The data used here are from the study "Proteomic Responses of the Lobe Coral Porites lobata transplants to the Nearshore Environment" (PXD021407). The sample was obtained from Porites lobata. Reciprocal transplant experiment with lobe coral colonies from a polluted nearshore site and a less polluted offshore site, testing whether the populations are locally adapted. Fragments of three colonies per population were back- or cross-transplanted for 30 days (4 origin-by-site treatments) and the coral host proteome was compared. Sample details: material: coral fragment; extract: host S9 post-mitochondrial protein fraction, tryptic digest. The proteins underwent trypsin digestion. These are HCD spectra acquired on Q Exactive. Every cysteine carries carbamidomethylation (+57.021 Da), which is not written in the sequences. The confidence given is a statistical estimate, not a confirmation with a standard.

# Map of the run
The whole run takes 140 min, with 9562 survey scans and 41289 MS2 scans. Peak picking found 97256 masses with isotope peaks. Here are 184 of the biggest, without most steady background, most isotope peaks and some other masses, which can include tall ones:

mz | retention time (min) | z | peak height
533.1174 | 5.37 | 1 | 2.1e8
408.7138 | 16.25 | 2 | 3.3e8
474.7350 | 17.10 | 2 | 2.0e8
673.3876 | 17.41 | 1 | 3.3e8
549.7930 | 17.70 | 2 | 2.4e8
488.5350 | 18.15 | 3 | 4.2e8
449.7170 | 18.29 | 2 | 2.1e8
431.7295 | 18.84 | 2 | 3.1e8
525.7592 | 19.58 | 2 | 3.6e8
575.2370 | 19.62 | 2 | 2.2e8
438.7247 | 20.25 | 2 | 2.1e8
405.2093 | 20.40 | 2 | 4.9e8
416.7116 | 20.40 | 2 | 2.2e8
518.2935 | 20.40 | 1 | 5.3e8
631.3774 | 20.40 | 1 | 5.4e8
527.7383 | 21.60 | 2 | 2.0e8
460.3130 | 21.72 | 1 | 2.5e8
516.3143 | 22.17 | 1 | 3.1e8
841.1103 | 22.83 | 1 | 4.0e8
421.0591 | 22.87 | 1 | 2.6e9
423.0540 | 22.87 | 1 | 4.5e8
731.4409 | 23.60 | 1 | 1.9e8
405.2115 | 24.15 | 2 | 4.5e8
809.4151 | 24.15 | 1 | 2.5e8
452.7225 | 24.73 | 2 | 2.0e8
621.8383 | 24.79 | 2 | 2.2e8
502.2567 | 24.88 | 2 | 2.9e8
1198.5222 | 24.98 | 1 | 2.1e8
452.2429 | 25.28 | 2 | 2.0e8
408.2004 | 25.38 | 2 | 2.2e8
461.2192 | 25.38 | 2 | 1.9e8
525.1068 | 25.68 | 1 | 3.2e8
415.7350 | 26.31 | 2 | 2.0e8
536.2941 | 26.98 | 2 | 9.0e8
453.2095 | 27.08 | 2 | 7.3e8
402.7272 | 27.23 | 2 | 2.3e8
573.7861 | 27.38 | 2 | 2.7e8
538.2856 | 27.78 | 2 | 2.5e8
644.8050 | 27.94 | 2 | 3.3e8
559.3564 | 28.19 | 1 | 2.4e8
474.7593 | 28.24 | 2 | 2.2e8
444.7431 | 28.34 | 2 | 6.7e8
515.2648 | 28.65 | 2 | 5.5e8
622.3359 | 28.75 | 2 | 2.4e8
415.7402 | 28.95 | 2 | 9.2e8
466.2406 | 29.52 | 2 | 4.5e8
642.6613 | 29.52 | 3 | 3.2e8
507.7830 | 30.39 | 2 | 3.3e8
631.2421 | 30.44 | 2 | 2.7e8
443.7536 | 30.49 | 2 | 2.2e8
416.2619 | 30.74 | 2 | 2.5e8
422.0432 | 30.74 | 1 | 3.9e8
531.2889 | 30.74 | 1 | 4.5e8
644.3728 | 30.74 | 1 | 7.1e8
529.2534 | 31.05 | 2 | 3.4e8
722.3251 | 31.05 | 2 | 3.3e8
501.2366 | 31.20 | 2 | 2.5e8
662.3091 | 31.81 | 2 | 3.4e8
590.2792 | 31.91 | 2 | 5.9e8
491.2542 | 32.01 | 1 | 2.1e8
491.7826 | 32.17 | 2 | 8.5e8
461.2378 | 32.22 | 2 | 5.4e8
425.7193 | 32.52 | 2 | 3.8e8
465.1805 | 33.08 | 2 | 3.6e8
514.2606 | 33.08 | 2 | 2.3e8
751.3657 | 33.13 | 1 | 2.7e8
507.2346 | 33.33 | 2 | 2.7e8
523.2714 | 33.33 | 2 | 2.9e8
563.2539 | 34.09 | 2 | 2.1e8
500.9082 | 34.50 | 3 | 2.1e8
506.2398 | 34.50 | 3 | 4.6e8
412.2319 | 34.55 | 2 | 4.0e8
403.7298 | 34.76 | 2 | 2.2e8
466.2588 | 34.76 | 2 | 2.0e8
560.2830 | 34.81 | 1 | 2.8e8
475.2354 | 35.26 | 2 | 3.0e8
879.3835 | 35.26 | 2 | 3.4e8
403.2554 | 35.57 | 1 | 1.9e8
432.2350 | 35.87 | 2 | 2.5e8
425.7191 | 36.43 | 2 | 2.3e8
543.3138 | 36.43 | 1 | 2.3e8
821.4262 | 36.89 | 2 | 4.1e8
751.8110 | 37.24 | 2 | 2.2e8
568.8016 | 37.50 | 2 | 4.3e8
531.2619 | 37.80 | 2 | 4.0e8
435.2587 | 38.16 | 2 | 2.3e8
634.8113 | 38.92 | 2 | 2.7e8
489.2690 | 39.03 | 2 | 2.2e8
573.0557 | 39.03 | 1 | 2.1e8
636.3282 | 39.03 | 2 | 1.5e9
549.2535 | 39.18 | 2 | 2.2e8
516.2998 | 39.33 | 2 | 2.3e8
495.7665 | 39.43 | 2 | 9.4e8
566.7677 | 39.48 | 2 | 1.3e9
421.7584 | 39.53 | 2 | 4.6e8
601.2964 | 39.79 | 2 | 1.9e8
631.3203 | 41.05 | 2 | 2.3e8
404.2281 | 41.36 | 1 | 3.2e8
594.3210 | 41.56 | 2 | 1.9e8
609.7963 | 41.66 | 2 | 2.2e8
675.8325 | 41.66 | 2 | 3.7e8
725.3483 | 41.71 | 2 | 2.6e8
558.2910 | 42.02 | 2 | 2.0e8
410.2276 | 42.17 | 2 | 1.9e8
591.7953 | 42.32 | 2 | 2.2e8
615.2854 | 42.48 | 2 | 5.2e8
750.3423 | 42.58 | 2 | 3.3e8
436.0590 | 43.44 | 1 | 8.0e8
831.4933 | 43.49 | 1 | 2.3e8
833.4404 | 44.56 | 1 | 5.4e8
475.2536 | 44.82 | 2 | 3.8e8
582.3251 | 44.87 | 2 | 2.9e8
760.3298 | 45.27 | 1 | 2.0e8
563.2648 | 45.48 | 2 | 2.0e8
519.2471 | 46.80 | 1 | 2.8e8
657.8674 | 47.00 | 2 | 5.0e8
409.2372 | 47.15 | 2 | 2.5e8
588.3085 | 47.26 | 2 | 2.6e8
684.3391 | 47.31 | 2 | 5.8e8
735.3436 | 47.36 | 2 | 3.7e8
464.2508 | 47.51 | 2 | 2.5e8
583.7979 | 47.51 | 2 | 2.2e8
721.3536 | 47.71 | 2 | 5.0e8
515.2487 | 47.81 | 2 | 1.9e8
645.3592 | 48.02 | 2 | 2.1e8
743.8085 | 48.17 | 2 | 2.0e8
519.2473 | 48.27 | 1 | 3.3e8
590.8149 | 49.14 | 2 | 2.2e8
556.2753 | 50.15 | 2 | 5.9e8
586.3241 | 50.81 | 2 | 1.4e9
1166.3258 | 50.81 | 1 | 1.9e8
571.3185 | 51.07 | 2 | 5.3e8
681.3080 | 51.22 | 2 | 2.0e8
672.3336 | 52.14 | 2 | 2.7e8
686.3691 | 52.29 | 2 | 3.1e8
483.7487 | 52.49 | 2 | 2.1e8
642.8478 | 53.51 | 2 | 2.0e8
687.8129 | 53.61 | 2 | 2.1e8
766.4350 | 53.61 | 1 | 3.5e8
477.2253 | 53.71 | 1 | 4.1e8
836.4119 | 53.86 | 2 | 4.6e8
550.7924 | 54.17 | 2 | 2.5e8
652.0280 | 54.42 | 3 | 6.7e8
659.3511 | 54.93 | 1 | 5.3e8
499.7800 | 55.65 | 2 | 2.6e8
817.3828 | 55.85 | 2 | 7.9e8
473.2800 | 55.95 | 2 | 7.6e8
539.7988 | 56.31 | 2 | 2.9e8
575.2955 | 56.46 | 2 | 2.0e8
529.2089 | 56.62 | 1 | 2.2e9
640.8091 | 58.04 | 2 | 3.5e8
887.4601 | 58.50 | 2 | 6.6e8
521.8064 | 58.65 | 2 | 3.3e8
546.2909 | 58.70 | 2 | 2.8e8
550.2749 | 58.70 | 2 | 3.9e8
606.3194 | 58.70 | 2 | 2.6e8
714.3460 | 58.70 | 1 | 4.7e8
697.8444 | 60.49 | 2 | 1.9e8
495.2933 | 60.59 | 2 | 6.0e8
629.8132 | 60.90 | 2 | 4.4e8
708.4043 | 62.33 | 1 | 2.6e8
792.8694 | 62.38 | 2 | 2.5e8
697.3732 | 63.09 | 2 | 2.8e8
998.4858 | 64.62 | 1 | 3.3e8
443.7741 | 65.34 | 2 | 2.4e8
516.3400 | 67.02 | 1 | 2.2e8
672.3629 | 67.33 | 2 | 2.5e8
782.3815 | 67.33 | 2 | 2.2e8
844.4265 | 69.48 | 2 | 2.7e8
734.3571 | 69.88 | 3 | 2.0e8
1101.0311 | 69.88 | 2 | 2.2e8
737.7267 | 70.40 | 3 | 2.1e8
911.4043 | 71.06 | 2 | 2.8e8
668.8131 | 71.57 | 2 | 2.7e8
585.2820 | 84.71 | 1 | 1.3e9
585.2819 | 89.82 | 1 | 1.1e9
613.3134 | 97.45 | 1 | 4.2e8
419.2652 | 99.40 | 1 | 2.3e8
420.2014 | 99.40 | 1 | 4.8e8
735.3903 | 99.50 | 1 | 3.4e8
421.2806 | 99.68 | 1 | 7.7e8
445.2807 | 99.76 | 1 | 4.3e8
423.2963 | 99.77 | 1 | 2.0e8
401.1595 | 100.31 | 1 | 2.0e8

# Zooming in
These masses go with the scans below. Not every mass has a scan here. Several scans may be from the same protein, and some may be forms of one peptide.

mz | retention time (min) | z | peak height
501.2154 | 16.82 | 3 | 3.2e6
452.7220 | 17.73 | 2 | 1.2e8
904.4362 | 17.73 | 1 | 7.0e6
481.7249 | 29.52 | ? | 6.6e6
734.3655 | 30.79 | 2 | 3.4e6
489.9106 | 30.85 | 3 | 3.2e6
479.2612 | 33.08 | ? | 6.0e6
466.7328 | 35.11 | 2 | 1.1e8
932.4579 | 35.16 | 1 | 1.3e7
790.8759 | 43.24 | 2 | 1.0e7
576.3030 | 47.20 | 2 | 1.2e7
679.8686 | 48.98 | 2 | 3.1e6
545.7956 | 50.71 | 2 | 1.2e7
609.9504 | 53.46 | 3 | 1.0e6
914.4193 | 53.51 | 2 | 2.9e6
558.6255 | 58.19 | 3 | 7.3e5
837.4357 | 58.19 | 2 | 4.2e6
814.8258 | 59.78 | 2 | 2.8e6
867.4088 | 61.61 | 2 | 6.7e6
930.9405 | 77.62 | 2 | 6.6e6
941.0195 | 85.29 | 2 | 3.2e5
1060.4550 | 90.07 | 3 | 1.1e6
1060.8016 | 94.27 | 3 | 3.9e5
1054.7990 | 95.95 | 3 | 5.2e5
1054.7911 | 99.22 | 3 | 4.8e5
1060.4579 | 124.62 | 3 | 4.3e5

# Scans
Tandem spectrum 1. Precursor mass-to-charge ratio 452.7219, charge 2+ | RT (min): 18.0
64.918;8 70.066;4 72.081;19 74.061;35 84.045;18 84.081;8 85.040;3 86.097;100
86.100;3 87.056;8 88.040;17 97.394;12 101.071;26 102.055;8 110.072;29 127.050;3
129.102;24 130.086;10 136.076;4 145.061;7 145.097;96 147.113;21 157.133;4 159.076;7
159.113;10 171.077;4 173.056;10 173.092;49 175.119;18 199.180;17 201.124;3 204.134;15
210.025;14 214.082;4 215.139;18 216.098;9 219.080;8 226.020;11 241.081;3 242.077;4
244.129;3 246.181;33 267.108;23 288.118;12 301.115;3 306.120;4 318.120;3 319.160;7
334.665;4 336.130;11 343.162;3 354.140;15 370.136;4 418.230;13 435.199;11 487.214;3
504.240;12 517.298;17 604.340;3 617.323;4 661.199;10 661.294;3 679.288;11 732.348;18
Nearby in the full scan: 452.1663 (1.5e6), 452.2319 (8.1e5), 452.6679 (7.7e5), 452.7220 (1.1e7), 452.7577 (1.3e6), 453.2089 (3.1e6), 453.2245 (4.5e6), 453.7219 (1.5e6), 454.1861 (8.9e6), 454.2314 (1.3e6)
Assigned peaks: 147.113 [y1 +K], 204.134 [y2 +G], 319.160 [y3 +D], 504.240 [y5 +NA], 617.323 [y6 +I], 732.348 [y7 +D], 173.092 [b2 +TA], 288.118 [b3 +D], 129.102 [y1-H2O], 130.086 [y1-NH3], 487.214 [y5-NH3], 74.061 [a1], 145.097 [a2], 145.061 [int. DG-CO], 173.056 [int. DG], 301.115 [int. NAD], 343.162 [int. DIN], 84.081 [imm K-NH3], 86.097 [imm L/I], 87.056 [imm N], 88.040 [imm D]
Best hit: TADINADGK
Certainty: 0.99
Source protein: EF-hand domain-containing protein (PLOB_00004413, A0ABN8QCI7)

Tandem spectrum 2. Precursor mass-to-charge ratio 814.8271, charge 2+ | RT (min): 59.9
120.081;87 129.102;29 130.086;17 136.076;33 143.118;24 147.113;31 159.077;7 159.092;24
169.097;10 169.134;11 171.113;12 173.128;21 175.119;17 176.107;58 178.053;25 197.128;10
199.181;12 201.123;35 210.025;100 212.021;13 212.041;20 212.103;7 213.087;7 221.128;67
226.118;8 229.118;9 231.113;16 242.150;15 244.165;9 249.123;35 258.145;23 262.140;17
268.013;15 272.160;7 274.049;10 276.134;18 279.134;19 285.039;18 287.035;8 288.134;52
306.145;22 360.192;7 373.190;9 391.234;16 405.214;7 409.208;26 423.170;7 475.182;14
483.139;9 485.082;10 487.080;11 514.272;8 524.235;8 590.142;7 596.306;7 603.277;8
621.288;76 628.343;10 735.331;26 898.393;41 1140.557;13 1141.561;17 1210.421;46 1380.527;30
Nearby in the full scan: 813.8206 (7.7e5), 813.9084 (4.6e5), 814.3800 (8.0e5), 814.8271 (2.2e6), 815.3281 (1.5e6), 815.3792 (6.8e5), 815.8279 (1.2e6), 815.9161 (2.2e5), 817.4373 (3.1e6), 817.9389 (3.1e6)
Assigned peaks: -
Best hit: none found

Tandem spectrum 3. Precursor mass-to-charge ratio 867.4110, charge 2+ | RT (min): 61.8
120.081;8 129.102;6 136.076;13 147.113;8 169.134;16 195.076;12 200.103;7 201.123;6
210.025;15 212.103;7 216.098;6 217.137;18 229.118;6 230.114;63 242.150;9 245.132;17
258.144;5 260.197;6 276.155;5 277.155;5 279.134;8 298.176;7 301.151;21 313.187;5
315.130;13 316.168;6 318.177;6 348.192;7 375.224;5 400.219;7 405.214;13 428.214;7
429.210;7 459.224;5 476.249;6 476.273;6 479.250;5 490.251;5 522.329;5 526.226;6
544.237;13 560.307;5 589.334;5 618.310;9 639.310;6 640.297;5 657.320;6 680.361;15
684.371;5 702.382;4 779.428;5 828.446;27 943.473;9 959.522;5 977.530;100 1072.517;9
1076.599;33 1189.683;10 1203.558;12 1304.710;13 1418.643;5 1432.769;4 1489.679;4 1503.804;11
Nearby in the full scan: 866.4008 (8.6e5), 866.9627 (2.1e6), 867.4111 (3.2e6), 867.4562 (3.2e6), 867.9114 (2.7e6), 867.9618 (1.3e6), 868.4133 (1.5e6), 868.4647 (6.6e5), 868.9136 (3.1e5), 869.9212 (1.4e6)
Assigned peaks: 147.113 [y1 +K], 260.197 [y2 +L], 375.224 [y3 +D], 490.251 [y4 +D], 618.310 [y6 +GA], 828.446 [y8 +PL], 943.473 [y9 +D], 1072.517 [y10 +E], 1203.558 [y11 +M], 1418.643 [y13 +SQ], 1489.679 [y14 +A], 245.132 [b2 +LM], 316.168 [b3 +A], 129.102 [y1-H2O], 217.137 [a2]
Best hit: LMASQMEDPLGADDLK
Certainty: 0.99
Source protein: EF-hand domain-containing protein (PLOB_00004413, A0ABN8QCI7)

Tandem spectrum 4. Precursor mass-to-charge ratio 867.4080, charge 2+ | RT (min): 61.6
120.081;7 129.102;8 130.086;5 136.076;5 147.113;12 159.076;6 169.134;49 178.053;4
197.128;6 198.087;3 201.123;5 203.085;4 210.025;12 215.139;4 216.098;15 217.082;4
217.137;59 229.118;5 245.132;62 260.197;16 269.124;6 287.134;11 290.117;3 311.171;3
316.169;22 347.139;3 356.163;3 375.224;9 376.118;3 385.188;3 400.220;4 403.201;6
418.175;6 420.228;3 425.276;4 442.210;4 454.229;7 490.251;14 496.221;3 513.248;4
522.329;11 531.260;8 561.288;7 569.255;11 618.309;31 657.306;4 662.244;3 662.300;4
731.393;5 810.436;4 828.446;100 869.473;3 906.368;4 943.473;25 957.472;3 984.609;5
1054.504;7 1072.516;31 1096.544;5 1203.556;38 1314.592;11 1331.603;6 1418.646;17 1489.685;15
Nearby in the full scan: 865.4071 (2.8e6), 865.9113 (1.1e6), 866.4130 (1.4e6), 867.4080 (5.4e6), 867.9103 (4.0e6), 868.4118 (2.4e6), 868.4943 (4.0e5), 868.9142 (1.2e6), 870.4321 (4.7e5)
Same precursor as scan 3 and at about the same time. The peaks in common include that scan's y4, y6, y8, y9, y10, y11, y13 and y14.
Assigned peaks: 147.113 [y1 +K], 260.197 [y2 +L], 375.224 [y3 +D], 490.251 [y4 +D], 561.288 [y5 +A], 618.309 [y6 +G], 731.393 [y7 +L], 828.446 [y8 +P], 943.473 [y9 +D], 1072.516 [y10 +E], 1203.556 [y11 +M], 1331.603 [y12 +Q], 1418.646 [y13 +S], 1489.685 [y14 +A], 245.132 [b2 +LM], 316.169 [b3 +A], 403.201 [b4 +S], 531.260 [b5 +Q], 662.300 [b6 +M], 906.368 [b8 +ED], 129.102 [y1-H2O], 130.086 [y1-NH3], 810.436 [y8-H2O], 1054.504 [y10-H2O], 1314.592 [y12-NH3], 657.306 [y12-H2O++], 385.188 [b4-H2O], 513.248 [b5-H2O], 217.137 [a2], 159.076 [int. AS], 198.087 [int. SQ-H2O], 201.123 [int. DL-CO], 203.085 [int. MA], 216.098 [int. SQ], 229.118 [int. DL], 269.124 [int. ASQ-H2O], 287.134 [int. ASQ], 290.117 [int. MAS], 347.139 [int. SQM], 376.118 [int. MED], 418.175 [int. MASQ], 454.229 [int. PLGAD], 569.255 [int. PLGADD]
Best hit: LMASQMEDPLGADDLK
Certainty: 0.99
Source protein: EF-hand domain-containing protein (PLOB_00004413, A0ABN8QCI7)

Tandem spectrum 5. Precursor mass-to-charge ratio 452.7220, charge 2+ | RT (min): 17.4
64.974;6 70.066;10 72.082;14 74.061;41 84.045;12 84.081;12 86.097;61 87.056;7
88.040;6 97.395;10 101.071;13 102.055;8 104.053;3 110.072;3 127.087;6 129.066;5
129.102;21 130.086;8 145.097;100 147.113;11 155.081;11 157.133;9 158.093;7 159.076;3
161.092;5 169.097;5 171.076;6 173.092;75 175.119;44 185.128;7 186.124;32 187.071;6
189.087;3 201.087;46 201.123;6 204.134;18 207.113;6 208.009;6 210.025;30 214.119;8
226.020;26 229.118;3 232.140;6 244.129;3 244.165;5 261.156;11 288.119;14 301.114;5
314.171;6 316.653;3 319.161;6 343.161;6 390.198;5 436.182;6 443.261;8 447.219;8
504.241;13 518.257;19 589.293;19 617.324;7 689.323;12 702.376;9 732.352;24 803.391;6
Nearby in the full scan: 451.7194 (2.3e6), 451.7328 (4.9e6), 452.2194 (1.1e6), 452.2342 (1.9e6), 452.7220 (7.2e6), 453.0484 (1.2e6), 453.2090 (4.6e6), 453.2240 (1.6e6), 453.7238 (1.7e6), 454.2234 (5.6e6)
The same precursor as scan 1. Recurring here: that scan's b2, b3, y1, y2, y3, y5, y6 and y7.
Assigned peaks: 147.113 [y1 +K], 204.134 [y2 +G], 319.161 [y3 +D], 390.198 [y4 +A], 504.241 [y5 +N], 617.324 [y6 +I], 732.352 [y7 +D], 803.391 [y8 +A], 173.092 [b2 +TA], 288.119 [b3 +D], 129.102 [y1-H2O], 130.086 [y1-NH3], 186.124 [y2-H2O], 155.081 [b2-H2O], 74.061 [a1], 145.097 [a2], 159.076 [int. AD-CO], 187.071 [int. AD], 201.123 [int. DI-CO], 229.118 [int. DI], 301.114 [int. NAD], 343.161 [int. DIN], 84.081 [imm K-NH3], 86.097 [imm L/I], 87.056 [imm N], 88.040 [imm D]
Best hit: TADINADGK
Certainty: 0.99
Source protein: EF-hand domain-containing protein (PLOB_00004413, A0ABN8QCI7)

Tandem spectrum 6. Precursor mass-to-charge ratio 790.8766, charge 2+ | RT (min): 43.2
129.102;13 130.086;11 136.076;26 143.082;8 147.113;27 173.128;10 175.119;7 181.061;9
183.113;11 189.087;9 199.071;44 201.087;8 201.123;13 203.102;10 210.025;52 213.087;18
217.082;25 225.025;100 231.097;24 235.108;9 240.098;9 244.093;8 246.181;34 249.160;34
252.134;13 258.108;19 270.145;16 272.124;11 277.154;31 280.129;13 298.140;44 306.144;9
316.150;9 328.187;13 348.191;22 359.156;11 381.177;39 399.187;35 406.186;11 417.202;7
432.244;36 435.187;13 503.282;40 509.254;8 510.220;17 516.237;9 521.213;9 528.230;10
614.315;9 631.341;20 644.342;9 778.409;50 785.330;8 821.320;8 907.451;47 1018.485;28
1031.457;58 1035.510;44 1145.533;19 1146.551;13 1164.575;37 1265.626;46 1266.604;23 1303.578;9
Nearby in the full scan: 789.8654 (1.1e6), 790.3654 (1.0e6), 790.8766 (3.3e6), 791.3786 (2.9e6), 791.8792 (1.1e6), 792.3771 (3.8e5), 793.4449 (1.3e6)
Assigned peaks: 175.119 [y1 +R], 406.186 [y3 +CA], 521.213 [y4 +D], 821.320 [y7 +NAD], 1031.457 [y9 +PL], 516.237 [y9++], 277.154 [b2 +IY], 348.191 [b3 +A], 249.160 [a2], 136.076 [imm Y]
Best hit: IYAAEPLNADDCAR with an M+2 precursor
Certainty: 0.65
Source protein: L-serine ammonia-lyase (PLOB_00047511, A0ABN8PWS8), if the peptide is right

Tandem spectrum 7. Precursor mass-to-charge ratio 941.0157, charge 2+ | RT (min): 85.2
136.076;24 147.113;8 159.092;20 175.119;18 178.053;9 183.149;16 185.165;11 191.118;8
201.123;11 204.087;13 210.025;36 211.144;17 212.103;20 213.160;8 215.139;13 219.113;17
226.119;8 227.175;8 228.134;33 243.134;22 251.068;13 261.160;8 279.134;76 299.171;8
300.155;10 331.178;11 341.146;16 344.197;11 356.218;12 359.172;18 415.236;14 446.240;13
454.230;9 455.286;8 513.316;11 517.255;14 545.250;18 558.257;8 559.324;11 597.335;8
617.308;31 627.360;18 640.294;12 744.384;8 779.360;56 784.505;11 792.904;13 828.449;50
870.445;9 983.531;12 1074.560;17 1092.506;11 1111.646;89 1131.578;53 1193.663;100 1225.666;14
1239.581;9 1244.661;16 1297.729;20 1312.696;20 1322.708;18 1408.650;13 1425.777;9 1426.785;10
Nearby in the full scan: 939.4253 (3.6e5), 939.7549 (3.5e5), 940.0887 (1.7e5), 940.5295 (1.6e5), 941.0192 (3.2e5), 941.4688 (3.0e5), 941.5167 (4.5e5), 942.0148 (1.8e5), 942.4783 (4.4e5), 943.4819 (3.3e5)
Assigned peaks: 175.119 [y1 +R], 513.316 [y4 +PLQ], 627.360 [y5 +N], 870.445 [y7 +QD], 983.531 [y8 +L], 1193.663 [y10 +PI], 597.335 [y10++], 1322.708 [y11 +E], 219.113 [b2 +AF], 446.240 [b4 +IN], 559.324 [b5 +L], 191.118 [a2]
Best hit: AFINLEPILQDNPLQR
Certainty: 0.99
Source protein: Glutamate carboxypeptidase II (PLOB_00002936, A0ABN8N534)

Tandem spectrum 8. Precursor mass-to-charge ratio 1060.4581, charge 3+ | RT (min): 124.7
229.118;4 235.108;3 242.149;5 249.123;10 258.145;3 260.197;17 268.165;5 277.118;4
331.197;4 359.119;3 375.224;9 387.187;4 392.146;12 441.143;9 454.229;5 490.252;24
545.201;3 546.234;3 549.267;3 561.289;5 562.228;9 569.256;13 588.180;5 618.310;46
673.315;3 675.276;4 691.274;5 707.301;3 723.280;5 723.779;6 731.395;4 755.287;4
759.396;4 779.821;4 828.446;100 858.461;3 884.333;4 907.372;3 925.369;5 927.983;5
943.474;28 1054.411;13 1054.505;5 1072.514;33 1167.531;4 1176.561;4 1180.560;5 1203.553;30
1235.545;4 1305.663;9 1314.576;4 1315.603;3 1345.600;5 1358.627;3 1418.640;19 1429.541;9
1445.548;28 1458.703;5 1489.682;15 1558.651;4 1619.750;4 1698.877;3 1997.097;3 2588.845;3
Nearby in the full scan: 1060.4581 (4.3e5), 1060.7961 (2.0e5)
Assigned peaks: 260.197 [y2 +LK], 375.224 [y3 +D], 490.252 [y4 +D], 561.289 [y5 +A], 618.310 [y6 +G], 731.395 [y7 +L], 828.446 [y8 +P], 943.474 [y9 +D], 1072.514 [y10 +E], 1203.553 [y11 +M], 1418.640 [y13 +SQ], 1489.682 [y14 +A], 1358.627 [y24++], 562.228 [b6], 691.274 [b7 +E], 925.369 [b9 +YA], 1054.411 [b10 +E], 1445.548 [b13 +FED], 1558.651 [b14 +L], 1054.505 [y10-H2O], 1314.576 [y12-NH3], 1235.545 [y22-H2O++], 545.201 [b6-NH3], 907.372 [b9-H2O], 229.118 [int. VE], 235.108 [int. YA], 242.149 [int. LGA], 249.123 [int. EF-CO], 268.165 [int. PLG], 277.118 [int. EF], 359.119 [int. GADD], 392.146 [int. FED], 454.229 [int. PLGAD], 569.256 [int. PLGADD]
Best hit: SGNGM(ox)VEYAEFEDLMASQMEDPLGADDLK with an M+1 precursor
Certainty: 0.99
Source protein: EF-hand domain-containing protein (PLOB_00004413, A0ABN8QCI7)

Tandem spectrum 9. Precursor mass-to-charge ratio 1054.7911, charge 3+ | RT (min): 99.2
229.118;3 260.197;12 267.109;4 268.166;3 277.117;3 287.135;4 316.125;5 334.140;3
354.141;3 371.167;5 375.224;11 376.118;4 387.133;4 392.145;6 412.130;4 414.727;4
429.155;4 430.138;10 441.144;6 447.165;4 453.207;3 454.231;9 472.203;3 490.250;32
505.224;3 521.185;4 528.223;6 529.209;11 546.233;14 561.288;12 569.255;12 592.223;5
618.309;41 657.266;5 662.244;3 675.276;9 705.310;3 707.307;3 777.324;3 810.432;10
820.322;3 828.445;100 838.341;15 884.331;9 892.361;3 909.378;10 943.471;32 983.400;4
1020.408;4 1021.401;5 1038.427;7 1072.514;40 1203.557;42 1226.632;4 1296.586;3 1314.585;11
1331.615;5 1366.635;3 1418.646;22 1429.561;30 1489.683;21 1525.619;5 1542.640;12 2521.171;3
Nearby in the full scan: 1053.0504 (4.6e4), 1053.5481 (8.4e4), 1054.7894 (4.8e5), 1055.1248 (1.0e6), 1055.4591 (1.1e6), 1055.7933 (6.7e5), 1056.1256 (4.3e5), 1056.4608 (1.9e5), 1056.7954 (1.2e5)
Against scan 3, this peptide measures about 1428.54 Da heavier. The peaks in common include that scan's y4, y6, y8, y9, y10, y11, y13 and y14.
Assigned peaks: 260.197 [y2 +LK], 375.224 [y3 +D], 490.250 [y4 +D], 561.288 [y5 +A], 618.309 [y6 +G], 828.445 [y8 +PL], 414.727 [y8++], 943.471 [y9 +D], 1072.514 [y10 +E], 1203.557 [y11 +M], 1331.615 [y12 +Q], 1418.646 [y13 +S], 1489.683 [y14 +A], 316.125 [b4], 447.165 [b5 +M], 546.233 [b6 +V], 675.276 [b7 +E], 838.341 [b8 +Y], 909.378 [b9 +A], 1038.427 [b10 +E], 1429.561 [b13 +FED], 1542.640 [b14 +L], 810.432 [y8-H2O], 1314.585 [y12-NH3], 429.155 [b5-H2O], 430.138 [b5-NH3], 528.223 [b6-H2O], 529.209 [b6-NH3], 657.266 [b7-H2O], 820.322 [b8-H2O], 1020.408 [b10-H2O], 1021.401 [b10-NH3], 1525.619 [b14-NH3], 229.118 [int. VE], 268.166 [int. PLG], 277.117 [int. EF], 287.135 [int. ASQ], 376.118 [int. MED], 392.145 [int. FED], 454.231 [int. PLGAD], 521.185 [int. EFED], 569.255 [int. PLGADD]
Best hit: SGNGMVEYAEFEDLMASQMEDPLGADDLK
Certainty: 0.99
Source protein: EF-hand domain-containing protein (PLOB_00004413, A0ABN8QCI7)

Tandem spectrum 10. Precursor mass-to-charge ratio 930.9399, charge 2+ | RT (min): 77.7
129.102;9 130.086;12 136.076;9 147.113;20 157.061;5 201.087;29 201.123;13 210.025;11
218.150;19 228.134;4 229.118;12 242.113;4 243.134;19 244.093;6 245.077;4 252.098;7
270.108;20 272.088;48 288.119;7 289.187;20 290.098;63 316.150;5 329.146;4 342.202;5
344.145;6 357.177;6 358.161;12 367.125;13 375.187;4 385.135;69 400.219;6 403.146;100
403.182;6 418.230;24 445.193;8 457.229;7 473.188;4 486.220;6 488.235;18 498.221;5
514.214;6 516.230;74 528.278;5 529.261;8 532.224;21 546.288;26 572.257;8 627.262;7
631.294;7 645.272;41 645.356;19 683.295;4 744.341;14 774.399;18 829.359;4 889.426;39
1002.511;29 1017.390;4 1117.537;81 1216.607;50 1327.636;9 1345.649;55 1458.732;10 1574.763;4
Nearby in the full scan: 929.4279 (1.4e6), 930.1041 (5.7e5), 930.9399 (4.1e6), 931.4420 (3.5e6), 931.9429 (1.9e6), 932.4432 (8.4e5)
Assigned peaks: 147.113 [y1 +K], 218.150 [y2 +A], 289.187 [y3 +A], 418.230 [y4 +E], 546.288 [y5 +Q], 645.356 [y6 +V], 774.399 [y7 +E], 889.426 [y8 +D], 1002.511 [y9 +L], 1117.537 [y10 +D], 1216.607 [y11 +V], 1345.649 [y12 +E], 1458.732 [y13 +I], 201.087 [b2 +(ac)-AS], 288.119 [b3 +S], 403.146 [b4 +D], 516.230 [b5 +I], 645.272 [b6 +E], 744.341 [b7 +V], 129.102 [y1-H2O], 130.086 [y1-NH3], 201.123 [y2-NH3], 400.219 [y4-H2O], 528.278 [y5-H2O], 529.261 [y5-NH3], 1327.636 [y12-H2O], 270.108 [b3-H2O], 385.135 [b4-H2O], 498.221 [b5-H2O], 627.262 [b6-H2O], 488.235 [a5], 228.134 [int. VQ], 229.118 [int. DI], 243.134 [int. IE], 245.077 [int. DE], 272.088 [int. SSD-H2O], 290.098 [int. SSD], 316.150 [int. SDI], 329.146 [int. QEA], 342.202 [int. IEV], 344.145 [int. EVD], 357.177 [int. EVQ], 358.161 [int. DIE], 403.182 [int. SSDI], 445.193 [int. SDIE], 457.229 [int. DIEV], 473.188 [int. DLDE], 486.220 [int. EVQE]
Best hit: (ac)-ASSDIEVDLDEVQEAAK
Certainty: 0.99
Source protein: L-serine ammonia-lyase (PLOB_00047511, A0ABN8PWS8)

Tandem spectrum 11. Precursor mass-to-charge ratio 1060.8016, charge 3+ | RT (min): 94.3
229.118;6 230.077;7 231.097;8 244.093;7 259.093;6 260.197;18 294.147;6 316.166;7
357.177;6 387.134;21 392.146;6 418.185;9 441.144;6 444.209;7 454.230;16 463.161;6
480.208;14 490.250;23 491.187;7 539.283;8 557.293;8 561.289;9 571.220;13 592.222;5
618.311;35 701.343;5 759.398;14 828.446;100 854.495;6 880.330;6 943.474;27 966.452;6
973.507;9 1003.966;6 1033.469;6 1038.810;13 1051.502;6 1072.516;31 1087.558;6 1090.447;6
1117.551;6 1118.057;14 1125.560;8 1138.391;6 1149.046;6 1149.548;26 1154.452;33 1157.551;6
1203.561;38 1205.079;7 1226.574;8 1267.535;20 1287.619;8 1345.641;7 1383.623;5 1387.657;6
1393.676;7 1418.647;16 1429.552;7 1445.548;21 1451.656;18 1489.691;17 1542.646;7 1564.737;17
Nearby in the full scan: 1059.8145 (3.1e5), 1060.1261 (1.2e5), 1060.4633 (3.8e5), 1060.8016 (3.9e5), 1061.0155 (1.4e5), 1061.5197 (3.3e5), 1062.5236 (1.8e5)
Assigned peaks: 260.197 [y2 +LK], 490.250 [y4 +DD], 561.289 [y5 +A], 618.311 [y6 +G], 828.446 [y8 +PL], 943.474 [y9 +D], 1072.516 [y10 +E], 1203.561 [y11 +M], 1418.647 [y13 +SQ], 1489.691 [y14 +A], 463.161 [b5], 1445.548 [b13], 229.118 [int. VE], 244.093 [int. GAD], 357.177 [int. LGAD], 392.146 [int. FED], 454.230 [int. PLGAD]
Best hit: SGNGM(ox)VEYAEFEDLMASQMEDPLGADDLK with an M+2 precursor
Certainty: 0.80
Competing matches: SGNGMVEYAEFEDLM(ox)ASQMEDPLGADDLK with an M+2 precursor (prob. 0.10)
These differ only in where the modification sits.
Source protein: EF-hand domain-containing protein (PLOB_00004413, A0ABN8QCI7)

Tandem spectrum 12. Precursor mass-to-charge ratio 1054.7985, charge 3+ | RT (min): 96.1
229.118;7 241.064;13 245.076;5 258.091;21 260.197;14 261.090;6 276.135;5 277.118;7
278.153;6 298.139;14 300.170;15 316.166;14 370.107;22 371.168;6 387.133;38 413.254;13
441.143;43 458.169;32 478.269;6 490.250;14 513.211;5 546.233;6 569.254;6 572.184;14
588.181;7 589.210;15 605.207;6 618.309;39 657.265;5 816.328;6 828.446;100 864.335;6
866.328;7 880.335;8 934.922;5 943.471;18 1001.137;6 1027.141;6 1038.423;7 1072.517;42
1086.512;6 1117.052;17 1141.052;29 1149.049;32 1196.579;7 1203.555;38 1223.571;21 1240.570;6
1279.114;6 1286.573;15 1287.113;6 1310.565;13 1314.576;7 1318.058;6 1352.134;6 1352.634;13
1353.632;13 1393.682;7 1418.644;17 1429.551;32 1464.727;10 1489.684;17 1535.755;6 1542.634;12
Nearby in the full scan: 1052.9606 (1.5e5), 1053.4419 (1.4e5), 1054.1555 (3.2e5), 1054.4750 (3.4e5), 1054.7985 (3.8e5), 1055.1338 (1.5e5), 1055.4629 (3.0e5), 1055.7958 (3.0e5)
Same precursor as scan 9, but 3 min earlier. The peaks in common include scan 9's y4, y6, y8, y9, y10, y11, y13 and y14.
Assigned peaks: 260.197 [y2 +LK], 490.250 [y4 +DD], 618.309 [y6 +GA], 828.446 [y8 +PL], 943.471 [y9 +D], 1072.517 [y10 +E], 1203.555 [y11 +M], 1418.644 [y13 +SQ], 1489.684 [y14 +A], 546.233 [b6], 1038.423 [b10], 1429.551 [b13 +FED], 1542.634 [b14 +L], 1314.576 [y12-NH3], 657.265 [b7-H2O], 316.166 [int. LMA], 569.254 [int. PLGADD]
Best hit: SGNGMVEYAEFEDLMASQMEDPLGADDLK
Certainty: 0.90
Source protein: EF-hand domain-containing protein (PLOB_00004413, A0ABN8QCI7)

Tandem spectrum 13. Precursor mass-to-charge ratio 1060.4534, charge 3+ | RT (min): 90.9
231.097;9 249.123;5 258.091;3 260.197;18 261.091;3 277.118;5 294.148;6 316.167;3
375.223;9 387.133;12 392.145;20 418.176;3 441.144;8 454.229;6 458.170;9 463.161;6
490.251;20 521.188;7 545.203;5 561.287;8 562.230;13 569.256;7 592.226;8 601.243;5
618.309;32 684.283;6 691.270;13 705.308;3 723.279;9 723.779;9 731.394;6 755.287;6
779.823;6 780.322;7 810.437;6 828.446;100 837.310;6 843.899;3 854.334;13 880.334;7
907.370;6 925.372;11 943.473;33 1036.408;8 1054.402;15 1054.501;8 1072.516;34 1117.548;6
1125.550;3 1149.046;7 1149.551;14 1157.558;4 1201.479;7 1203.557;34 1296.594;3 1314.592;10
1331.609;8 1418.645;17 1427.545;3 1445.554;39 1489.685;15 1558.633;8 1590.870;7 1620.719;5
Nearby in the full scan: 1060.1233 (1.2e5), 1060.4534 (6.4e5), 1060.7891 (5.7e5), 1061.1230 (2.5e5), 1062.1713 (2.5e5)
Assigned peaks: 260.197 [y2 +LK], 375.223 [y3 +D], 490.251 [y4 +D], 561.287 [y5 +A], 618.309 [y6 +G], 731.394 [y7 +L], 828.446 [y8 +P], 943.473 [y9 +D], 1072.516 [y10 +E], 1203.557 [y11 +M], 1331.609 [y12 +Q], 1418.645 [y13 +S], 1489.685 [y14 +A], 1620.719 [y15 +M], 463.161 [b5], 562.230 [b6 +V], 691.270 [b7 +E], 854.334 [b8 +Y], 925.372 [b9 +A], 1201.479 [b11 +EF], 1445.554 [b13 +ED], 1558.633 [b14 +L], 810.437 [y8-H2O], 1054.501 [y10-H2O], 1314.592 [y12-NH3], 545.203 [b6-NH3], 837.310 [b8-NH3], 907.370 [b9-H2O], 1036.408 [b10-H2O], 1427.545 [b13-H2O], 249.123 [int. EF-CO], 261.091 [int. ME], 277.118 [int. EF], 316.167 [int. LMA], 392.145 [int. FED], 418.176 [int. NGM(ox)V], 454.229 [int. PLGAD], 521.188 [int. EFED], 569.256 [int. PLGADD]
Best hit: SGNGM(ox)VEYAEFEDLMASQMEDPLGADDLK with an M+1 precursor
Certainty: 0.99
Source protein: EF-hand domain-containing protein (PLOB_00004413, A0ABN8QCI7)

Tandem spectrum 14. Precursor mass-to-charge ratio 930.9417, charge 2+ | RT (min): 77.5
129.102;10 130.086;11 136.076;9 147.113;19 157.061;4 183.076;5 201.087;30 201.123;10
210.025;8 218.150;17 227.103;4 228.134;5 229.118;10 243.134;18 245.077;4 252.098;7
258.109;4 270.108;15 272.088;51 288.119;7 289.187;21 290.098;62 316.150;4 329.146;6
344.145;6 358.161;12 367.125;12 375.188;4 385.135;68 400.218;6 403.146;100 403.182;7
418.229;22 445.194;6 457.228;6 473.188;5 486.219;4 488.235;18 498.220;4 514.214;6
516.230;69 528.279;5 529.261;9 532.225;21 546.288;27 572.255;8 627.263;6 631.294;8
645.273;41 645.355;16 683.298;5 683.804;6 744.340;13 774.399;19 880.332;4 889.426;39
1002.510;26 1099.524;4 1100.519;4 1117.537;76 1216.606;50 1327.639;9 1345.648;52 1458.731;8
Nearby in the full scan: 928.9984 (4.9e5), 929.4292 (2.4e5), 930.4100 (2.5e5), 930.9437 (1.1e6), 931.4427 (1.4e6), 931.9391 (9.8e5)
The same precursor as scan 10 and at about the same time. Shared peaks include scan 10's y6, y7, y8, y9, y10, y11, y12 and y13.
Assigned peaks: 147.113 [y1 +K], 218.150 [y2 +A], 289.187 [y3 +A], 418.229 [y4 +E], 546.288 [y5 +Q], 645.355 [y6 +V], 774.399 [y7 +E], 889.426 [y8 +D], 1002.510 [y9 +L], 1117.537 [y10 +D], 1216.606 [y11 +V], 1345.648 [y12 +E], 1458.731 [y13 +I], 201.087 [b2 +(ac)-AS], 288.119 [b3 +S], 403.146 [b4 +D], 516.230 [b5 +I], 645.273 [b6 +E], 744.340 [b7 +V], 129.102 [y1-H2O], 130.086 [y1-NH3], 201.123 [y2-NH3], 400.218 [y4-H2O], 528.279 [y5-H2O], 529.261 [y5-NH3], 1099.524 [y10-H2O], 1100.519 [y10-NH3], 1327.639 [y12-H2O], 183.076 [b2-H2O], 270.108 [b3-H2O], 385.135 [b4-H2O], 498.220 [b5-H2O], 627.263 [b6-H2O], 488.235 [a5], 228.134 [int. VQ], 229.118 [int. DI], 243.134 [int. IE], 245.077 [int. DE], 258.109 [int. QE], 272.088 [int. SSD-H2O], 290.098 [int. SSD], 316.150 [int. SDI], 329.146 [int. QEA], 344.145 [int. EVD], 358.161 [int. DIE], 403.182 [int. SSDI], 445.194 [int. SDIE], 457.228 [int. DIEV], 473.188 [int. DLDE], 486.219 [int. EVQE]
Best hit: (ac)-ASSDIEVDLDEVQEAAK
Certainty: 0.99
Source protein: L-serine ammonia-lyase (PLOB_00047511, A0ABN8PWS8)

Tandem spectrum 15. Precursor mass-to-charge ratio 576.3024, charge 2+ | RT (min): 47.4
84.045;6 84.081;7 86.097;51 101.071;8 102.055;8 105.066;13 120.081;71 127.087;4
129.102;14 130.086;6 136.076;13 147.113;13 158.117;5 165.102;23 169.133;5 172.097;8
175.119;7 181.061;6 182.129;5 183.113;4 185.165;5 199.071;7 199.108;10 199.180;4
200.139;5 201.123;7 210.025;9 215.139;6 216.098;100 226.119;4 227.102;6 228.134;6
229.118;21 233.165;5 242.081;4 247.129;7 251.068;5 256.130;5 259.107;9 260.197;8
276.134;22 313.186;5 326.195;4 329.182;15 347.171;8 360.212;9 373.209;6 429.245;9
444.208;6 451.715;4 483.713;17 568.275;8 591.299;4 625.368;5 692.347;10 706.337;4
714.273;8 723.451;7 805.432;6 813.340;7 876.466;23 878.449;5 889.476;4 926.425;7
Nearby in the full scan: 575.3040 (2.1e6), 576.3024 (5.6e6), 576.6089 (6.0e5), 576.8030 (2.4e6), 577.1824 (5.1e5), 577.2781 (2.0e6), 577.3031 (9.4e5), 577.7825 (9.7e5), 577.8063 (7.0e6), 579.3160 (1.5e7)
Assigned peaks: 147.113 [y1 +K], 260.197 [y2 +L], 591.299 [y5 +SED], 692.347 [y6 +T], 805.432 [y7 +L], 876.466 [y8 +A], 276.134 [b2 +FQ], 347.171 [b3 +A], 129.102 [y1-H2O], 130.086 [y1-NH3], 259.107 [b2-NH3], 313.186 [int. QAL], 373.209 [int. ALTS], 84.045 [imm E-H2O], 84.081 [imm K-NH3], 86.097 [imm L/I], 101.071 [imm Q], 102.055 [imm E], 120.081 [imm F]
Best hit: FQALTSEDLK
Certainty: 0.99
Source protein: L-serine ammonia-lyase (PLOB_00047511, A0ABN8PWS8)

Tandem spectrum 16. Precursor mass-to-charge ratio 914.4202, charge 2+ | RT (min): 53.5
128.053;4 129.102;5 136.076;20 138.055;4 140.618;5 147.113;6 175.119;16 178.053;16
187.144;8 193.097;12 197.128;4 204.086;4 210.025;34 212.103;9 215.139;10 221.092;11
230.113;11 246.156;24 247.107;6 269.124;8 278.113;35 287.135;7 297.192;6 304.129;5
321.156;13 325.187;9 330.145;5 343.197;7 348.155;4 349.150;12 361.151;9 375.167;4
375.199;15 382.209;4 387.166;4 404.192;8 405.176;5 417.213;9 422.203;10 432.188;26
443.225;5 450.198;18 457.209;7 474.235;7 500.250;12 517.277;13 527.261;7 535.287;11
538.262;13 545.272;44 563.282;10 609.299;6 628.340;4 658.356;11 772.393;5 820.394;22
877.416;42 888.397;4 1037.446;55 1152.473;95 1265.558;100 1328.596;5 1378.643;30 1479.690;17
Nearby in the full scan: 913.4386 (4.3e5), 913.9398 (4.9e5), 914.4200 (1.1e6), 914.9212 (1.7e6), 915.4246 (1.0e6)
Assigned peaks: 175.119 [y1 +R], 246.156 [y2 +A], 375.199 [y3 +E], 538.262 [y4 +Y], 609.299 [y5 +A], 820.394 [y7 +PN], 877.416 [y8 +G], 1037.446 [y9 +C], 1152.473 [y10 +D], 1265.558 [y11 +I], 1378.643 [y12 +I], 1479.690 [y13 +T], 221.092 [b2 +GY], 278.113 [b3 +G], 349.150 [b4 +A], 450.198 [b5 +T], 563.282 [b6 +I], 432.188 [b5-H2O], 545.272 [b6-H2O], 658.356 [b7-H2O], 193.097 [a2], 321.156 [a4], 422.203 [a5], 535.287 [a6], 187.144 [int. TI-CO], 197.128 [int. TI-H2O], 212.103 [int. PN], 215.139 [int. TI], 230.113 [int. GAT], 269.124 [int. GPN], 343.197 [int. GATI], 136.076 [imm Y]
Best hit: GYGATIIDCGPNAYEAR
Certainty: 0.99
Source protein: L-serine ammonia-lyase (PLOB_00047511, A0ABN8PWS8)

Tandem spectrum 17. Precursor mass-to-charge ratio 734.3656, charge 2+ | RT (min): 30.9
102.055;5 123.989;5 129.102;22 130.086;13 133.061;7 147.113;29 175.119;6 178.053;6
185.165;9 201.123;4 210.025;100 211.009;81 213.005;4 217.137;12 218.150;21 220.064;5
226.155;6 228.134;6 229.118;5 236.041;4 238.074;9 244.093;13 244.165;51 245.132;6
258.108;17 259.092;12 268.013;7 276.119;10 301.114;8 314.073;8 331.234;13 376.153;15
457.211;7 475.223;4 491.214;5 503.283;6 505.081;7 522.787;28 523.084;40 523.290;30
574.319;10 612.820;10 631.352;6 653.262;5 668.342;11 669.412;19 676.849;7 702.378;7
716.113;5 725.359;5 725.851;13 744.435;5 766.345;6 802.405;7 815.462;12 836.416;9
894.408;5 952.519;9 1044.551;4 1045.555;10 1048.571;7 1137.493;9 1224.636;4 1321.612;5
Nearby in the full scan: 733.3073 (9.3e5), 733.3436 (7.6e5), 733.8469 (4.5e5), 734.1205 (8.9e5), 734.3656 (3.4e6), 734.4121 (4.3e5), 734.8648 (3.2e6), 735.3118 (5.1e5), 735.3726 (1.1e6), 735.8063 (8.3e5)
Assigned peaks: 147.113 [y1 +K], 218.150 [y2 +A], 331.234 [y3 +L], 503.283 [y5 +GD], 574.319 [y6 +A], 702.378 [y7 +Q], 815.462 [y8 +L], 952.519 [y9 +H], 1224.636 [y12 +GNT], 612.820 [y12++], 676.849 [y13++ +Q], 244.093 [b2 +DQ], 301.114 [b3 +G], 653.262 [b6 +NTH], 766.345 [b7 +L], 894.408 [b8 +Q], 1137.493 [b11 +AGD], 1321.612 [b13 +LA], 129.102 [y1-H2O], 130.086 [y1-NH3], 201.123 [y2-NH3], 668.342 [y13-NH3++], 725.359 [prec-H2O++], 725.851 [prec-NH3++]
Best hit: DQGNTHLQAGDLAK
Certainty: 0.99
Source protein: STI1/HOP DP domain-containing protein (PLOB_00007525, A0ABN8QND7)

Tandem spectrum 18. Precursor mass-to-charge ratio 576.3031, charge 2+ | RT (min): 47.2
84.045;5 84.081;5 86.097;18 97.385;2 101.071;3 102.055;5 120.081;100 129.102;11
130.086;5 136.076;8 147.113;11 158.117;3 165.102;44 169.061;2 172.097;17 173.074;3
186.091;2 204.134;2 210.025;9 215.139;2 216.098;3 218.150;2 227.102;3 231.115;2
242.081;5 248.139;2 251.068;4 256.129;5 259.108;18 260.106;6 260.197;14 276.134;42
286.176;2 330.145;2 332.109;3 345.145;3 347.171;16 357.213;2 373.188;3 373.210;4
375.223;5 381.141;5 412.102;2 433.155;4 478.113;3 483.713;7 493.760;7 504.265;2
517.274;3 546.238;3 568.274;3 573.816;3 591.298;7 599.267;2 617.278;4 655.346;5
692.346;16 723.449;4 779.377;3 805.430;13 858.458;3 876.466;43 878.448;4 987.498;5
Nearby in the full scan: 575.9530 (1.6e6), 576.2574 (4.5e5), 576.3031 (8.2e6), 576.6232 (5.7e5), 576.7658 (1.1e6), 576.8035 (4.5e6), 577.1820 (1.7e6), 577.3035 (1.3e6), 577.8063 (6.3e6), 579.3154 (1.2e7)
Same precursor as scan 15 and at about the same time. The peaks in common include scan 15's b2, b3, y1, y2, y5, y6, y7 and y8.
Assigned peaks: 147.113 [y1 +K], 260.197 [y2 +L], 375.223 [y3 +D], 504.265 [y4 +E], 591.298 [y5 +S], 692.346 [y6 +T], 805.430 [y7 +L], 876.466 [y8 +A], 276.134 [b2 +FQ], 347.171 [b3 +A], 129.102 [y1-H2O], 130.086 [y1-NH3], 357.213 [y3-H2O], 858.458 [y8-H2O], 987.498 [y9-NH3], 493.760 [y9-H2O++], 259.108 [b2-NH3], 330.145 [b3-NH3], 248.139 [a2], 215.139 [int. LT], 286.176 [int. ALT], 332.109 [int. SED], 373.210 [int. ALTS], 433.155 [int. TSED], 84.045 [imm E-H2O], 84.081 [imm K-NH3], 86.097 [imm L/I], 101.071 [imm Q], 102.055 [imm E], 120.081 [imm F]
Best hit: FQALTSEDLK
Certainty: 0.99
Source protein: L-serine ammonia-lyase (PLOB_00047511, A0ABN8PWS8)

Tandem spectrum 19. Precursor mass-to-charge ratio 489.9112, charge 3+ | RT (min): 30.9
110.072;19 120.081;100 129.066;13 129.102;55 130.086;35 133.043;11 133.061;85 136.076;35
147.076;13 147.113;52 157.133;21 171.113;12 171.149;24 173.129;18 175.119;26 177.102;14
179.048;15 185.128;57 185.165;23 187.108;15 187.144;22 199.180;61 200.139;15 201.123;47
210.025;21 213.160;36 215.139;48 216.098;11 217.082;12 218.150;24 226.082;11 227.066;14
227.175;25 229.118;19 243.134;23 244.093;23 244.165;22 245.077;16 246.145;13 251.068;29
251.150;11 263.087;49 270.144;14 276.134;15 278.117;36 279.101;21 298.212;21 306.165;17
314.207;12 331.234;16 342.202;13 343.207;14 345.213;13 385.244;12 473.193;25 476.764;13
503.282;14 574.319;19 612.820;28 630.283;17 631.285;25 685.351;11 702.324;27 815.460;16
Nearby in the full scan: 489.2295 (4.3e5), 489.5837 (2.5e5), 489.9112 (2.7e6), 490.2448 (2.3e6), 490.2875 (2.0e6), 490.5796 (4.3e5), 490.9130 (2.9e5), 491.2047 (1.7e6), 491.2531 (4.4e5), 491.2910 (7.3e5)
Same neutral mass as scan 17, in a different charge state and at about the same time. Recurring here: that scan's b2, y1, y2, y3, y5, y6, y8 and y12++.
Assigned peaks: 147.113 [y1 +K], 218.150 [y2 +A], 331.234 [y3 +L], 503.282 [y5 +GD], 574.319 [y6 +A], 815.460 [y8 +LQ], 476.764 [y9++ +H], 612.820 [y12++ +GNT], 244.093 [b2 +DQ], 129.102 [y1-H2O], 130.086 [y1-NH3], 200.139 [y2-H2O], 201.123 [y2-NH3], 314.207 [y3-NH3], 685.351 [y7-NH3], 226.082 [b2-H2O], 227.066 [b2-NH3], 216.098 [a2], 110.072 [imm H]
Best hit: DQGNTHLQAGDLAK
Certainty: 0.99
Source protein: STI1/HOP DP domain-containing protein (PLOB_00007525, A0ABN8QND7)

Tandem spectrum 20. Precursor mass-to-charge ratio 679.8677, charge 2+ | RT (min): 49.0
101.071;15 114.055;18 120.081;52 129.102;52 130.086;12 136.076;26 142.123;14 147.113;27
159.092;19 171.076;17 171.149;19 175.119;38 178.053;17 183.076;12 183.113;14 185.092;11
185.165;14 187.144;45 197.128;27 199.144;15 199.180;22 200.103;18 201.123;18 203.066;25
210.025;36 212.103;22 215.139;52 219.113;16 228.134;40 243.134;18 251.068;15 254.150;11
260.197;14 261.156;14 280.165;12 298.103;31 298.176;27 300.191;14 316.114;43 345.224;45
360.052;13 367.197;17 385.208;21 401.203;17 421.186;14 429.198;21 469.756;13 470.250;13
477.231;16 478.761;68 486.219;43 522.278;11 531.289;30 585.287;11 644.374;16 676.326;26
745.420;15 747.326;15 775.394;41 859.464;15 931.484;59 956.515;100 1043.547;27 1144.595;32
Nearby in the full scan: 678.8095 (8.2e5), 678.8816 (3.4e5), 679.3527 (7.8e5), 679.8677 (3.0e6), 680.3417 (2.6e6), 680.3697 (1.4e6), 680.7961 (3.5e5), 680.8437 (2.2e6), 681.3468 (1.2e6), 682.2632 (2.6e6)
Assigned peaks: 175.119 [y1 +R], 345.224 [y3 +GL], 531.289 [y5 +AD], 644.374 [y6 +I], 745.420 [y7 +T], 859.464 [y8 +N], 956.515 [y9 +P], 478.761 [y9++], 1043.547 [y10 +S], 522.278 [y10++], 1144.595 [y11 +T], 215.139 [b2 +LT], 469.756 [y9-H2O++], 470.250 [y9-NH3++], 197.128 [b2-H2O], 298.176 [b3-H2O], 385.208 [b4-H2O], 187.144 [a2], 401.203 [int. TIAD]
Best hit: LTTSPNTIADGLR
Certainty: 0.99
Source protein: L-serine ammonia-lyase (PLOB_00047511, A0ABN8PWS8)

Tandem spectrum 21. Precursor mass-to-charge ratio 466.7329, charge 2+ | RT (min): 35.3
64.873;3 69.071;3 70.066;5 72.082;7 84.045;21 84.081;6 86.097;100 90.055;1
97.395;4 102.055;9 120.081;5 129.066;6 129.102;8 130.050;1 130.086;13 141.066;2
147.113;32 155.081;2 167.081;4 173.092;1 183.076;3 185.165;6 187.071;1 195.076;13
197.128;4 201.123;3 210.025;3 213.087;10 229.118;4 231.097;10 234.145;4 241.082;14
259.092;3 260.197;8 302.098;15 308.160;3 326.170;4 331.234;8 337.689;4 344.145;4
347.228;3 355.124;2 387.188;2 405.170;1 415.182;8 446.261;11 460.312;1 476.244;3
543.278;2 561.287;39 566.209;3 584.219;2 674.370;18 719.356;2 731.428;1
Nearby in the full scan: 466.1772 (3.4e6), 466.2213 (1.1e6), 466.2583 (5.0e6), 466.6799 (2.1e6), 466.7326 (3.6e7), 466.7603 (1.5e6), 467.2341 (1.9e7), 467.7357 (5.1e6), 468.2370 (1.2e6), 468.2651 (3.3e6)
Assigned peaks: 147.113 [y1 +K], 260.197 [y2 +I], 331.234 [y3 +A], 446.261 [y4 +D], 561.287 [y5 +D], 674.370 [y6 +I], 337.689 [y6++], 259.092 [b2 +EE], 129.102 [y1-H2O], 130.086 [y1-NH3], 543.278 [y5-H2O], 241.082 [b2-H2O], 584.219 [b5-H2O], 102.055 [a1], 231.097 [a2], 187.071 [int. DA], 201.123 [int. ID-CO], 229.118 [int. ID], 302.098 [int. DDA], 344.145 [int. IDD], 415.182 [int. IDDA], 84.045 [imm E-H2O], 84.081 [imm K-NH3], 86.097 [imm L/I]
Best hit: EEIDDAIK
Certainty: 0.95
Source protein: EF-hand domain-containing protein (PLOB_00004413, A0ABN8QCI7)

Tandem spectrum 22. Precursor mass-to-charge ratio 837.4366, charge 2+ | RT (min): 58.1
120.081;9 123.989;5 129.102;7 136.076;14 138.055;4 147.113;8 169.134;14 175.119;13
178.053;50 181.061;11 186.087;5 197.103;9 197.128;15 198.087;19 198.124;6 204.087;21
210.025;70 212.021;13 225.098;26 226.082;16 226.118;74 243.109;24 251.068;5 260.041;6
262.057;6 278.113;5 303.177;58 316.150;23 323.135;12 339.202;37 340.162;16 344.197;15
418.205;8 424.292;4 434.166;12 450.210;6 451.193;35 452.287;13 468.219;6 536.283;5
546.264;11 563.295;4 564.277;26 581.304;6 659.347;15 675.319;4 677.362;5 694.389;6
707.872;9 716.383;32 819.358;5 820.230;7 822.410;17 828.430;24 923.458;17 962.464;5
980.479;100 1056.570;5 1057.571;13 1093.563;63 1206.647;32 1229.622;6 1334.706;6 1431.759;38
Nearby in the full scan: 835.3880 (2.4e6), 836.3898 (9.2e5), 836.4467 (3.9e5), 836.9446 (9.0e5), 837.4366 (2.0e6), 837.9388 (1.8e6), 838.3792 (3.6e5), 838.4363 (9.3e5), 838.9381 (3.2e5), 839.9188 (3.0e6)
Assigned peaks: 175.119 [y1 +R], 303.177 [y2 +Q], 418.205 [y3 +D], 546.264 [y4 +Q], 659.347 [y5 +L], 822.410 [y6 +Y], 923.458 [y7 +T], 980.479 [y8 +G], 1093.563 [y9 +L], 1206.647 [y10 +L], 1334.706 [y11 +Q], 1431.759 [y12 +P], 716.383 [y12++], 243.109 [b2 +QN], 340.162 [b3 +P], 468.219 [b4 +Q], 581.304 [b5 +L], 694.389 [b6 +L], 962.464 [y8-H2O], 707.872 [y12-NH3++], 225.098 [b2-H2O], 226.082 [b2-NH3], 323.135 [b3-NH3], 450.210 [b4-H2O], 451.193 [b4-NH3], 563.295 [b5-H2O], 564.277 [b5-NH3], 677.362 [b6-NH3], 828.430 [prec-H2O++], 198.124 [int. PQ-CO], 226.118 [int. PQ], 339.202 [int. PQL], 452.287 [int. PQLL], 136.076 [imm Y]
Best hit: QNPQLLGTYLQDQR
Certainty: 0.99
Source protein: STI1/HOP DP domain-containing protein (PLOB_00007525, A0ABN8QND7)

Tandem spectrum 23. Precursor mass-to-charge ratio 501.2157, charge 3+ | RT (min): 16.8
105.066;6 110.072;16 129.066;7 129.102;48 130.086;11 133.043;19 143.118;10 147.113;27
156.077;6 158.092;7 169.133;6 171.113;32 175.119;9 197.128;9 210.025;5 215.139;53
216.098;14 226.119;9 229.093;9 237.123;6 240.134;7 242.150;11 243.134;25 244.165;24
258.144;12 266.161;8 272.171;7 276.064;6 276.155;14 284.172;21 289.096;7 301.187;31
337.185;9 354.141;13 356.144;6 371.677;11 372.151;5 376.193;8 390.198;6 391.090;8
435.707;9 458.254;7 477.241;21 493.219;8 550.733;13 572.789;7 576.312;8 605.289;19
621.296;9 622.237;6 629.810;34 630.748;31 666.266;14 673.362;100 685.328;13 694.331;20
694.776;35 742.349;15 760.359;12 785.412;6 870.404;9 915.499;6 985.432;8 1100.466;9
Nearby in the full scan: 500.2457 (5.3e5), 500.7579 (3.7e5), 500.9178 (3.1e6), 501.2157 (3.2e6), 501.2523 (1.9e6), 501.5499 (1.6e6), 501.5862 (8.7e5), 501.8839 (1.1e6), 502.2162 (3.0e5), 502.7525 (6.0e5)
Assigned peaks: -
Best hit: no confident match
Seems to contain ions of: LENNDNKPVTNSR [z=3] - 175.119 [y1], 243.134 [b2], 376.193 [y3], 477.241 [y4], 576.312 [y5], 673.362 [y6], 915.499 [y8]

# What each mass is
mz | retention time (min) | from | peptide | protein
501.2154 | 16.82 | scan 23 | unassigned | -
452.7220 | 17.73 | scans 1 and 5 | TADINADGK | EF-hand domain-containing protein (A0ABN8QCI7)
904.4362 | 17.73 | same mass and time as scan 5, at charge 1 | TADINADGK | EF-hand domain-containing protein (A0ABN8QCI7)
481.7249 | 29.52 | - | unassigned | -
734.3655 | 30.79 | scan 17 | DQGNTHLQAGDLAK | STI1/HOP DP domain-containing protein (A0ABN8QND7)
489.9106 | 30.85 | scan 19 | DQGNTHLQAGDLAK | STI1/HOP DP domain-containing protein (A0ABN8QND7)
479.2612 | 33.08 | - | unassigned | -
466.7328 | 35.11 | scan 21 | EEIDDAIK | EF-hand domain-containing protein (A0ABN8QCI7)
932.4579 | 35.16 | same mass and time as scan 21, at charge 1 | EEIDDAIK | EF-hand domain-containing protein (A0ABN8QCI7)
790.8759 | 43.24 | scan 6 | IYAAEPLNADDCAR with an M+2 precursor (uncertain) | L-serine ammonia-lyase (A0ABN8PWS8), if the peptide is right
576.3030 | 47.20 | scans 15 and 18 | FQALTSEDLK | L-serine ammonia-lyase (A0ABN8PWS8)
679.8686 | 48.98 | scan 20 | LTTSPNTIADGLR | L-serine ammonia-lyase (A0ABN8PWS8)
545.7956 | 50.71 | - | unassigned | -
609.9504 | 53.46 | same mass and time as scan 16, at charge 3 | GYGATIIDCGPNAYEAR | L-serine ammonia-lyase (A0ABN8PWS8)
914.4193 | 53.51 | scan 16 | GYGATIIDCGPNAYEAR | L-serine ammonia-lyase (A0ABN8PWS8)
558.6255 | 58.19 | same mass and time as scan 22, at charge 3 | QNPQLLGTYLQDQR | STI1/HOP DP domain-containing protein (A0ABN8QND7)
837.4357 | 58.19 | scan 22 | QNPQLLGTYLQDQR | STI1/HOP DP domain-containing protein (A0ABN8QND7)
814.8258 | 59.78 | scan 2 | unassigned | -
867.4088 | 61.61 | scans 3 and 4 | LMASQMEDPLGADDLK | EF-hand domain-containing protein (A0ABN8QCI7)
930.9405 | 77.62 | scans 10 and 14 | (ac)-ASSDIEVDLDEVQEAAK | L-serine ammonia-lyase (A0ABN8PWS8)
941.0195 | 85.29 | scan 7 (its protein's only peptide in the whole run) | AFINLEPILQDNPLQR | Glutamate carboxypeptidase II (A0ABN8N534) (rests on one peptide)
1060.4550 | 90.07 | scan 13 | SGNGM(ox)VEYAEFEDLMASQMEDPLGADDLK with an M+1 precursor | EF-hand domain-containing protein (A0ABN8QCI7)
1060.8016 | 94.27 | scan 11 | SGNGM(ox)VEYAEFEDLMASQMEDPLGADDLK with an M+2 precursor (site uncertain) | EF-hand domain-containing protein (A0ABN8QCI7)
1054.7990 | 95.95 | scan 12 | SGNGMVEYAEFEDLMASQMEDPLGADDLK | EF-hand domain-containing protein (A0ABN8QCI7)
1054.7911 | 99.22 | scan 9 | SGNGMVEYAEFEDLMASQMEDPLGADDLK | EF-hand domain-containing protein (A0ABN8QCI7)
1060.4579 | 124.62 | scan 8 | SGNGM(ox)VEYAEFEDLMASQMEDPLGADDLK with an M+1 precursor | EF-hand domain-containing protein (A0ABN8QCI7)

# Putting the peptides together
- Scans 1, 3, 4, 5, 8, 9, 11, 12, 13 and 21: 4 peptides of EF-hand domain-containing protein (PLOB_00004413, A0ABN8QCI7). These scans cover residues 104-132 and 166-182 of its 195 residues.
- Scans 10, 14, 15, 16, 18 and 20: 4 peptides of L-serine ammonia-lyase (PLOB_00047511, A0ABN8PWS8). These scans cover residues 2-18, 121-137, 233-245 and 302-311 of its 331 residues. Scan 6 may belong here too.
- Scans 17, 19 and 22: 2 peptides of STI1/HOP DP domain-containing protein (PLOB_00007525, A0ABN8QND7). These scans cover residues 8-21 and 161-174 of its 523 residues.